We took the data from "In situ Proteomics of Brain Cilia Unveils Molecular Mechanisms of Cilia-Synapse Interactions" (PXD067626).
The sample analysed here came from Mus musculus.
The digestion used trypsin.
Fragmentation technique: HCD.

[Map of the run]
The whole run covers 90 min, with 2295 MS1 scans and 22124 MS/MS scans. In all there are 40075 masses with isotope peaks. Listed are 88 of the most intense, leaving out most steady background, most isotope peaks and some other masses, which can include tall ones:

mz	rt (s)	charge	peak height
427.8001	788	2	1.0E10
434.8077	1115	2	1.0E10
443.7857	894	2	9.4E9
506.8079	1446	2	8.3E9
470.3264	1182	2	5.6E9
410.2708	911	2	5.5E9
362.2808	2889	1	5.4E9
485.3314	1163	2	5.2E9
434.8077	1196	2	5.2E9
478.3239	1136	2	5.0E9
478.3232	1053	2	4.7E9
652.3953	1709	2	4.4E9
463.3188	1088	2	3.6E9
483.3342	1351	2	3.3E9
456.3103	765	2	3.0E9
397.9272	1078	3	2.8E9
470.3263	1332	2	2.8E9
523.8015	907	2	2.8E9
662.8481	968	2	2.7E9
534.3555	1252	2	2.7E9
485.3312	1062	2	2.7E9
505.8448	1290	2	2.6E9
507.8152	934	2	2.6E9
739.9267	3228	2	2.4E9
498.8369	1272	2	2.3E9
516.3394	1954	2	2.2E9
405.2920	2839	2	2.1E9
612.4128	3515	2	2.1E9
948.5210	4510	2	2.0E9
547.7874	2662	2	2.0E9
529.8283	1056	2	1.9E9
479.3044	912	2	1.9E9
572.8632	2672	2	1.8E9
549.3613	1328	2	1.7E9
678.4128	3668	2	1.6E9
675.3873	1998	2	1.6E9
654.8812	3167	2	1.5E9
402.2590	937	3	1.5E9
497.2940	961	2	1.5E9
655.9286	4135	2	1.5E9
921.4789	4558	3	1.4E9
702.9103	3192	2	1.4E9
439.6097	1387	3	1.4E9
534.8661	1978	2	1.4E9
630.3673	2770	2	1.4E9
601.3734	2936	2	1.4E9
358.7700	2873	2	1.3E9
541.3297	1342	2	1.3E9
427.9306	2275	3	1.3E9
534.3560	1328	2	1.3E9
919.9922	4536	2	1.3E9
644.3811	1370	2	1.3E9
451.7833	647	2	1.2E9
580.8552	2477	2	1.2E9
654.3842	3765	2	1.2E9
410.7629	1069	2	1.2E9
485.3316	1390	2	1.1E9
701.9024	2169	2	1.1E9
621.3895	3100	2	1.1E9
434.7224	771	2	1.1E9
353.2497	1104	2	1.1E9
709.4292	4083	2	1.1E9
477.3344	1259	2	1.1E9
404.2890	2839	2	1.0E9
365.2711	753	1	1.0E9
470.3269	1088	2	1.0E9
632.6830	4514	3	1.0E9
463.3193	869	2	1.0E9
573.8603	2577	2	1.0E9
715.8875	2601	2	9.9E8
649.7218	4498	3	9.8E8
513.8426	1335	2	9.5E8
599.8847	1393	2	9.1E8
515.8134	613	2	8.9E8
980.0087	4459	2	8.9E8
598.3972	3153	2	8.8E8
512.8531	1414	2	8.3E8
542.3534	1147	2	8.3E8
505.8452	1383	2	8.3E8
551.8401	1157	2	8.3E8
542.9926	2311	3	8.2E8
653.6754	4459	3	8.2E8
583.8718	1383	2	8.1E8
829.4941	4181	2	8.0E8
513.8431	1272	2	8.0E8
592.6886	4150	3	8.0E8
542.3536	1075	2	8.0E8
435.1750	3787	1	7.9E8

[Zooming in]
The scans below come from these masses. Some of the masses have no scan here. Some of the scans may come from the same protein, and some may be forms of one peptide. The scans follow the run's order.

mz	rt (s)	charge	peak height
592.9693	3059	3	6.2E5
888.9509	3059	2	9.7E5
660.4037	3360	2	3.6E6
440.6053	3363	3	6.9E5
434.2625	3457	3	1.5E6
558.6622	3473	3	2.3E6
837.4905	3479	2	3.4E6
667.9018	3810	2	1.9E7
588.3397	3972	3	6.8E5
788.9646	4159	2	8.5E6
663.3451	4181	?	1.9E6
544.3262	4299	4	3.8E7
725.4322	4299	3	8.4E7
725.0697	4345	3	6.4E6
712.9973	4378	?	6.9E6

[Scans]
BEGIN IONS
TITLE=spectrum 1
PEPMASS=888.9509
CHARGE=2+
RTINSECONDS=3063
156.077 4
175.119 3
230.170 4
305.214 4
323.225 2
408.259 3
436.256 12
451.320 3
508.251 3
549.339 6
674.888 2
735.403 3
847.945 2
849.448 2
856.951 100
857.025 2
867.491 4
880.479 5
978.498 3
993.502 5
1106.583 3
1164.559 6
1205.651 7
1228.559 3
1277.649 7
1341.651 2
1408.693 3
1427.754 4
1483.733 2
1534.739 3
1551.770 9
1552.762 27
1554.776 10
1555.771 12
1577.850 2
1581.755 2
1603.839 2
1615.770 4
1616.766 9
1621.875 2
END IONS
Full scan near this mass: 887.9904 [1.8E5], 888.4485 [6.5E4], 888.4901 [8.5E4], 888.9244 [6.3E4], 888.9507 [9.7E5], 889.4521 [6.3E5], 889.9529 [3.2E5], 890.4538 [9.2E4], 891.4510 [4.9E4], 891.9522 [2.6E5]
Top hit: [+304.2071]-MIGENSGLVSYM[+15.9949]R (confidence 0.99)
Interpreted peaks: [(175.119, "y1+"), (305.214, "cleaved tag"), (408.259, "a1+"), (436.256, "b1+"), (508.251, "y4-CH4SO+"), (549.339, "b2+"), (735.403, "b4+"), (849.448, "b5+"), (856.951, "prec-CH4SO++"), (978.498, "y9-CH4SO+"), (993.502, "b7+"), (1106.583, "b8+"), (1164.559, "y11-CH4SO+"), (1205.651, "b9+"), (1228.559, "y11+"), (1277.649, "y12-CH4SO+"), (1341.651, "y12+")]

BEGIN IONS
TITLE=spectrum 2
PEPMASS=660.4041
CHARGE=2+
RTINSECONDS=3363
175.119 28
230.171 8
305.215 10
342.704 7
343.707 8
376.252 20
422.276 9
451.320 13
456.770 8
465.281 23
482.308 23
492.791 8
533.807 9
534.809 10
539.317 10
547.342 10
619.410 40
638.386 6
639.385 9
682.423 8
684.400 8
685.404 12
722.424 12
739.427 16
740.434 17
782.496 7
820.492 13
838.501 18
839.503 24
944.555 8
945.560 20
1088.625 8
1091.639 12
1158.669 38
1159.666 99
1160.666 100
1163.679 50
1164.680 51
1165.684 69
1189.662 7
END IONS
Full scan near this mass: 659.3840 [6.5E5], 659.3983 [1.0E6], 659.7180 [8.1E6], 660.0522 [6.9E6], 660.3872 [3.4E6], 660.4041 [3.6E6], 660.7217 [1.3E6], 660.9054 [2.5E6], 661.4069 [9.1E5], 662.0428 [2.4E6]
Top hit: [+304.2071]-AYVTVPPLR (confidence 0.99)
Interpreted peaks: [(175.119, "y1+"), (305.215, "cleaved tag"), (376.252, "b1+"), (465.281, "y4-NH3+"), (482.308, "y4+"), (539.317, "b2+"), (638.386, "b3+"), (682.423, "y6+"), (739.427, "b4+"), (820.492, "b5-H2O+"), (838.501, "b5+"), (944.555, "y8+")]

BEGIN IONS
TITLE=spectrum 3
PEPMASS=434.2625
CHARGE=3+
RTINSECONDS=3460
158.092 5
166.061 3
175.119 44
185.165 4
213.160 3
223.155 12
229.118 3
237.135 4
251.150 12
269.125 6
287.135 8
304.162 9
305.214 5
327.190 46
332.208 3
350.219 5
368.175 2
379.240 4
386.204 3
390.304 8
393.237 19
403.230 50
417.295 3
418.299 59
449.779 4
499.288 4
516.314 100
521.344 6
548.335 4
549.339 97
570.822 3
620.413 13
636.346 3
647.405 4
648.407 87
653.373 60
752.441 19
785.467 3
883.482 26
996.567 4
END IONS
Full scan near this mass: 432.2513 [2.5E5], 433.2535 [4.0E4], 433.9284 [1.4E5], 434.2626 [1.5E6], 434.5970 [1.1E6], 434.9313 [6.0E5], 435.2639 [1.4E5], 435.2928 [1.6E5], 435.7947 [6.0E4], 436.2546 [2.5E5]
Top hit: [+304.2071]-LMVHLVER (confidence 0.99)
Interpreted peaks: [(158.092, "y1-NH3+"), (175.119, "y1+"), (185.165, "int. LV-CO"), (213.160, "int. LV"), (223.155, "int. HL-CO"), (229.118, "int. VE"), (237.135, "int. VH"), (251.150, "int. HL"), (287.135, "y2-NH3+"), (304.162, "y2+"), (305.214, "cleaved tag"), (327.190, "y5++"), (350.219, "int. VHL"), (368.175, "int. MVH"), (386.204, "y3-NH3+"), (390.304, "a1+"), (393.237, "b4++"), (403.230, "y3+"), (418.299, "b1+"), (449.779, "b5++"), (499.288, "y4-NH3+"), (516.314, "y4+"), (521.344, "a2+"), (549.339, "b2+"), (620.413, "a3+"), (636.346, "y5-NH3+"), (648.407, "b3+"), (653.373, "y5+"), (752.441, "y6+"), (785.467, "b4+"), (883.482, "y7+")]

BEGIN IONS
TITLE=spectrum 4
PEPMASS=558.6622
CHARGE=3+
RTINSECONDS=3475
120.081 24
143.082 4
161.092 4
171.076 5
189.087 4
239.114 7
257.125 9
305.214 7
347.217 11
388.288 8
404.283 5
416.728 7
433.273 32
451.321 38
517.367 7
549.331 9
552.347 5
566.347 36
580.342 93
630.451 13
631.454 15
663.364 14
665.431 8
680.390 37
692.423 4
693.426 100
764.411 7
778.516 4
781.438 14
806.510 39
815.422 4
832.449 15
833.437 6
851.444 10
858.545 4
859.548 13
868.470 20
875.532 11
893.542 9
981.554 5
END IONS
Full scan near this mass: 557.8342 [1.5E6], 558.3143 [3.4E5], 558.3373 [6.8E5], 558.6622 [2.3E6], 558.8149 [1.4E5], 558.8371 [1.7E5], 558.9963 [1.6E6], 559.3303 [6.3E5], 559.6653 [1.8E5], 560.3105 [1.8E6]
Top hit: [+304.2071]-QFLLSTNDK[+304.2071] (confidence 0.99)
Interpreted peaks: [(120.081, "immonium F"), (161.092, "int. ST-CO"), (171.076, "int. ST-H2O"), (189.087, "int. ST"), (305.214, "cleaved tag"), (433.273, "b1+"), (451.321, "y1+"), (552.347, "a2+"), (566.347, "y2+"), (580.342, "b2+"), (663.364, "y3-NH3+"), (665.431, "a3+"), (680.390, "y3+"), (693.426, "b3+"), (764.411, "y4-NH3+"), (778.516, "a4+"), (781.438, "y4+"), (806.510, "b4+"), (851.444, "y5-NH3+"), (868.470, "y5+"), (875.532, "b5-H2O+"), (893.542, "b5+"), (981.554, "y6+")]

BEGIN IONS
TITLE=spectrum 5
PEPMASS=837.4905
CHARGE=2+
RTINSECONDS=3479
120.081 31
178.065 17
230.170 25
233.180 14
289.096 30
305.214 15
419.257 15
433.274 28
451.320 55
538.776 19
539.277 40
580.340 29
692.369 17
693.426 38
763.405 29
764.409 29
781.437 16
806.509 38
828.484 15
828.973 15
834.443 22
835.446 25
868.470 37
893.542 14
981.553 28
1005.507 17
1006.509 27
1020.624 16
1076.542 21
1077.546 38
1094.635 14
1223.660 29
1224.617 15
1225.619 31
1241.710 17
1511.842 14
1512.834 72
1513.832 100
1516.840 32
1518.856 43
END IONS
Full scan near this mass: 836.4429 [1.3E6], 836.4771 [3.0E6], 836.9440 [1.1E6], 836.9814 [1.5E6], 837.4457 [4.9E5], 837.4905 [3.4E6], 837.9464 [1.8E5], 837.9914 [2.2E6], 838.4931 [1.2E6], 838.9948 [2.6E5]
Same neutral mass as scan 4, in a different charge state and at about the same time. Shared peaks include that scan's b2+, b3+, b4+, b5+, y1+, y4+, y5+ and y6+.
Top hit: [+304.2071]-QFLLSTNDK[+304.2071] (confidence 0.99)
Interpreted peaks: [(120.081, "immonium F"), (305.214, "cleaved tag"), (433.274, "b1+"), (451.320, "y1+"), (580.340, "b2+"), (693.426, "b3+"), (764.409, "y4-NH3+"), (781.437, "y4+"), (806.509, "b4+"), (828.484, "prec-H2O++"), (828.973, "prec-NH3++"), (868.470, "y5+"), (893.542, "b5+"), (981.553, "y6+"), (1094.635, "y7+"), (1223.660, "b8+"), (1241.710, "y8+")]

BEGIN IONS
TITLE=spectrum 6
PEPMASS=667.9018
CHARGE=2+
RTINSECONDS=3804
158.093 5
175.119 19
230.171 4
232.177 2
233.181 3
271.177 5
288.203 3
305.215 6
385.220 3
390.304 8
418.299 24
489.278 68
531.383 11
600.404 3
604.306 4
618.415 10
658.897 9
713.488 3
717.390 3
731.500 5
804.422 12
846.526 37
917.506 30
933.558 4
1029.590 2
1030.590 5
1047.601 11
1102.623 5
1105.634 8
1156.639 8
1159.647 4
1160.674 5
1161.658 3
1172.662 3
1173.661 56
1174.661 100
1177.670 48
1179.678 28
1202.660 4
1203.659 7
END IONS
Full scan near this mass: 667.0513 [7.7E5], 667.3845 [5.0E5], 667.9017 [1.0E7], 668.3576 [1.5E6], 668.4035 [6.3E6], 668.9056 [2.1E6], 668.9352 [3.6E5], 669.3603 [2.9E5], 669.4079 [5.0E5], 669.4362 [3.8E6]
Top hit: [+304.2071]-ILSIDSNLR (confidence 0.99)
Interpreted peaks: [(158.093, "y1-NH3+"), (175.119, "y1+"), (271.177, "y2-NH3+"), (288.203, "y2+"), (305.215, "cleaved tag"), (385.220, "y3-NH3+"), (390.304, "a1+"), (418.299, "b1+"), (489.278, "y4+"), (531.383, "b2+"), (600.404, "b3-H2O+"), (604.306, "y5+"), (618.415, "b3+"), (658.897, "prec-H2O++"), (713.488, "b4-H2O+"), (717.390, "y6+"), (731.500, "b4+"), (804.422, "y7+"), (846.526, "b5+"), (917.506, "y8+"), (933.558, "b6+"), (1029.590, "b7-H2O+"), (1047.601, "b7+")]

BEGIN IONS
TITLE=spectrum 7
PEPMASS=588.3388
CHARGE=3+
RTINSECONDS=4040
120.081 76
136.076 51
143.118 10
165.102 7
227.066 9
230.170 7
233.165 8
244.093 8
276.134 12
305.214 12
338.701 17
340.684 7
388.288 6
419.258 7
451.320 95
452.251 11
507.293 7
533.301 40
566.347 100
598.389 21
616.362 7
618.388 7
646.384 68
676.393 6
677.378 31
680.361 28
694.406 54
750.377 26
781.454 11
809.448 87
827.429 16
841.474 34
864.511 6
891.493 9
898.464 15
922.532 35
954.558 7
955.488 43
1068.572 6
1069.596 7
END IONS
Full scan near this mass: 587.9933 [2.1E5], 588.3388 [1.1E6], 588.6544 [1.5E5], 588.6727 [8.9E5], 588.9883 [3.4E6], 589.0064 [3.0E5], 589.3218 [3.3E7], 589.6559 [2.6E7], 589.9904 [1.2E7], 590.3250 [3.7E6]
Top hit: [+304.2071]-NNLYIFQDK[+304.2071] (confidence 0.99)
Interpreted peaks: [(120.081, "immonium F"), (136.076, "immonium Y"), (244.093, "int. QD"), (276.134, "int. FQ"), (305.214, "cleaved tag"), (338.701, "y3-H2O++"), (419.258, "b1+"), (451.320, "y1+"), (533.301, "b2+"), (566.347, "y2+"), (618.388, "a3+"), (646.384, "b3+"), (676.393, "y3-H2O+"), (677.378, "y3-NH3+"), (694.406, "y3+"), (781.454, "a4+"), (809.448, "b4+"), (841.474, "y4+"), (922.532, "b5+"), (954.558, "y5+"), (1069.596, "b6+")]

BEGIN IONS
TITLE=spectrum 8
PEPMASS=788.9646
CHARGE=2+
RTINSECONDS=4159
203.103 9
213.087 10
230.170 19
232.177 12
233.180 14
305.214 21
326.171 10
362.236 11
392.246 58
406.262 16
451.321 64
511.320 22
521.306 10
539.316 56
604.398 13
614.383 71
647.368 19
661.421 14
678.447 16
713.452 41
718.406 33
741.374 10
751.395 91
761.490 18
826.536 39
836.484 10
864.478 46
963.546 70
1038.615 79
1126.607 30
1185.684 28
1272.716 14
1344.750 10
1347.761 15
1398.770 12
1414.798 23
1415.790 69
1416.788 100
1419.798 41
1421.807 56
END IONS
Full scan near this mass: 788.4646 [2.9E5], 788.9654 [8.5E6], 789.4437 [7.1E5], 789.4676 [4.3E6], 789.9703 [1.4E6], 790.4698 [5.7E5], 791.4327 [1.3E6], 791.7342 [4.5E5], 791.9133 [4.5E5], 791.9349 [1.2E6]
Top hit: [+304.2071]-SFPDIVYK[+304.2071] (confidence 0.99)
Interpreted peaks: [(213.087, "int. PD"), (305.214, "cleaved tag"), (326.171, "int. PDI"), (392.246, "b1+"), (451.321, "y1+"), (511.320, "a2+"), (521.306, "b2-H2O+"), (539.316, "b2+"), (614.383, "y2+"), (713.452, "y3+"), (751.395, "b4+"), (826.536, "y4+"), (836.484, "a5+"), (864.478, "b5+"), (963.546, "b6+"), (1038.615, "y6+"), (1126.607, "b7+"), (1185.684, "y7+")]

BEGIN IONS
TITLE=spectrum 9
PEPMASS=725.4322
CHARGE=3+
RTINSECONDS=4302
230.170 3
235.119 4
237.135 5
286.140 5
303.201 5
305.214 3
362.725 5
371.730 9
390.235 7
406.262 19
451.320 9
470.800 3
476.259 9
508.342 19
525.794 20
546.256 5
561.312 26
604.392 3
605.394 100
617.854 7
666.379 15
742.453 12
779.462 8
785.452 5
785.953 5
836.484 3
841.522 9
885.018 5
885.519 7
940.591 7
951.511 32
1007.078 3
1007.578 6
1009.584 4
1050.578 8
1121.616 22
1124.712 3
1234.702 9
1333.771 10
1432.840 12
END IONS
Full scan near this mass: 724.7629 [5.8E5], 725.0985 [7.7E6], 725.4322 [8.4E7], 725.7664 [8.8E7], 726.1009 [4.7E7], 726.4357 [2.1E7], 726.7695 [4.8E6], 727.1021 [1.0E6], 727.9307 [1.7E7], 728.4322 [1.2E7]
Top hit: [+304.2071]-TPYLGDVAIVVHPGK[+304.2071] (confidence 0.99)
Interpreted peaks: [(235.119, "int. HP"), (237.135, "int. VH"), (286.140, "int. LGD"), (303.201, "y3++"), (305.214, "cleaved tag"), (371.730, "y4++"), (406.262, "b1+"), (451.320, "y1+"), (470.800, "y6++"), (508.342, "y2+"), (546.256, "int. PYLGD"), (605.394, "y3+"), (666.379, "b3+"), (742.453, "y4+"), (779.462, "b4+"), (785.452, "b12++"), (785.953, "b12++ iso1"), (836.484, "b5+"), (841.522, "y5+"), (885.018, "y14++"), (885.519, "y14++ iso1"), (940.591, "y6+"), (951.511, "b6+"), (1050.578, "b7+"), (1121.616, "b8+"), (1124.712, "y8+"), (1234.702, "b9+"), (1333.771, "b10+"), (1432.840, "b11+")]

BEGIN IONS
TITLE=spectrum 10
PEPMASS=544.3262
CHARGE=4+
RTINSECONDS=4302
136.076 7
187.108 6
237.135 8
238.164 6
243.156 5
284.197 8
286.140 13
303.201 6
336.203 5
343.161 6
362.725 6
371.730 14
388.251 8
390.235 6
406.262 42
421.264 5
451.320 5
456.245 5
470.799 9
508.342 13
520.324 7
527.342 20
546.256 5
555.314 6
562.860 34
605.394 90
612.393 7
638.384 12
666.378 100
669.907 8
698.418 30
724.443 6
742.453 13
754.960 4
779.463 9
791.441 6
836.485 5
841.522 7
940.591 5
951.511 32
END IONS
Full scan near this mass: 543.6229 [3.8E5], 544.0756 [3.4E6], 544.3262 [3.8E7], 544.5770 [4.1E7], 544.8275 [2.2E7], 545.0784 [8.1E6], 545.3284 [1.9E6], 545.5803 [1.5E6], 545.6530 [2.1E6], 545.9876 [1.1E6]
Same neutral mass as scan 9, at another charge and at about the same time. The peaks in common include that scan's y2+, y3+, y3++, y4+, y4++, y5+, y6+ and y6++.
Top hit: [+304.2071]-TPYLGDVAIVVHPGK[+304.2071] (confidence 0.99)
Interpreted peaks: [(136.076, "immonium Y"), (237.135, "int. VH"), (284.197, "int. VAI"), (286.140, "int. LGD"), (303.201, "y3++"), (336.203, "int. VVH"), (343.161, "int. GDVA"), (371.730, "y4++"), (406.262, "b1+"), (421.264, "y5++"), (451.320, "y1+"), (470.799, "y6++"), (508.342, "y2+"), (527.342, "y7++"), (546.256, "int. PYLGD"), (562.860, "y8++"), (605.394, "y3+"), (612.393, "y9++"), (638.384, "a3+"), (666.378, "b3+"), (669.907, "y10++"), (698.418, "y11++"), (724.443, "y4-H2O+"), (742.453, "y4+"), (754.960, "y12++"), (779.463, "b4+"), (836.485, "b5+"), (841.522, "y5+"), (940.591, "y6+"), (951.511, "b6+")]

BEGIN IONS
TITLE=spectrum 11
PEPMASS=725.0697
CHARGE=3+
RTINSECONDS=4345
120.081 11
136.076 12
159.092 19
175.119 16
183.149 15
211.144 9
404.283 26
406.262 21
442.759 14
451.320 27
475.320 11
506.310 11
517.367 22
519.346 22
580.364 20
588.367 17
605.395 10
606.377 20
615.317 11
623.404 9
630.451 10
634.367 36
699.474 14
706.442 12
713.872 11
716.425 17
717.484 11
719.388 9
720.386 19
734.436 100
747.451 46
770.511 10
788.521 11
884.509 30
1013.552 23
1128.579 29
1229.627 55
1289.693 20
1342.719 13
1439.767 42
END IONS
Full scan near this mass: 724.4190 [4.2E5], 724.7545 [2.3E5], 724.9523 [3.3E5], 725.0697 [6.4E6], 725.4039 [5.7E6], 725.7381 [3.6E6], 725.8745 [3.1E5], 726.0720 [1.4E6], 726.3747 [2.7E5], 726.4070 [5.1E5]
Top hit: [+304.2071]-TLSQPLTDEHLQALFR (confidence 0.99)
Interpreted peaks: [(120.081, "immonium F"), (175.119, "y1+"), (183.149, "int. PL-CO"), (211.144, "int. PL"), (406.262, "b1+"), (442.759, "y7++"), (506.310, "y4+"), (519.346, "b2+"), (588.367, "b3-H2O+"), (606.377, "b3+"), (615.317, "y10++"), (634.367, "y5+"), (706.442, "a4+"), (713.872, "b10++"), (716.425, "b4-H2O+"), (719.388, "prec-NH3+++"), (720.386, "y12++"), (734.436, "b4+"), (747.451, "y6+"), (884.509, "y7+"), (1013.552, "y8+"), (1128.579, "y9+"), (1229.627, "y10+"), (1289.693, "b9+"), (1342.719, "y11+"), (1439.767, "y12+")]

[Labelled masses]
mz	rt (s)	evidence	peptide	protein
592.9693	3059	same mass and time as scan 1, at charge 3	[+304.2071]-MIGENSGLVSYM[+15.9949]R	Epm2aip1
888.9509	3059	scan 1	[+304.2071]-MIGENSGLVSYM[+15.9949]R	Epm2aip1
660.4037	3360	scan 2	[+304.2071]-AYVTVPPLR	Dpysl5
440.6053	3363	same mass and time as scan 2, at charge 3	[+304.2071]-AYVTVPPLR	Dpysl5
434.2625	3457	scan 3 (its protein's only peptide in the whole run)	[+304.2071]-LMVHLVER	Stk25 (rests on one peptide)
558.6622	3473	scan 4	[+304.2071]-QFLLSTNDK[+304.2071]	Ppp2r2a
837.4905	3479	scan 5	[+304.2071]-QFLLSTNDK[+304.2071]	Ppp2r2a
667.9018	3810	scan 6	[+304.2071]-ILSIDSNLR	Epm2aip1
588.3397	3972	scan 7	[+304.2071]-NNLYIFQDK[+304.2071]	Ppp2r2a (or a close relative)
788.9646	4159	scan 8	[+304.2071]-SFPDIVYK[+304.2071]	Dpysl5
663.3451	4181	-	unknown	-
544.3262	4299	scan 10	[+304.2071]-TPYLGDVAIVVHPGK[+304.2071]	Dpysl5
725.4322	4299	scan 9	[+304.2071]-TPYLGDVAIVVHPGK[+304.2071]	Dpysl5
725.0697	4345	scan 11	[+304.2071]-TLSQPLTDEHLQALFR	Epm2aip1
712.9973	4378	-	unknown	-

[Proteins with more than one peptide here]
- Scans 1, 6 and 11: 3 peptides of EPM2A-interacting protein 1 (Epm2aip1, Q8VEH5). These scans cover residues 155-163, 253-265 and 571-586 of its 606 residues.
- Scans 2, 8, 9 and 10: 3 peptides of Dihydropyrimidinase-related protein 5 (Dpysl5, Q9EQF6). These scans cover residues 293-301, 466-473 and 490-504 of its 564 residues.
- Scans 4, 5 and 7: 2 peptides of Serine/threonine-protein phosphatase 2A 55 kDa regulatory subunit B alpha isoform (Ppp2r2a, Q6P1F6). These scans cover residues 109-117 and 437-445 of its 447 residues. 1 of the peptides could also come from a close relative.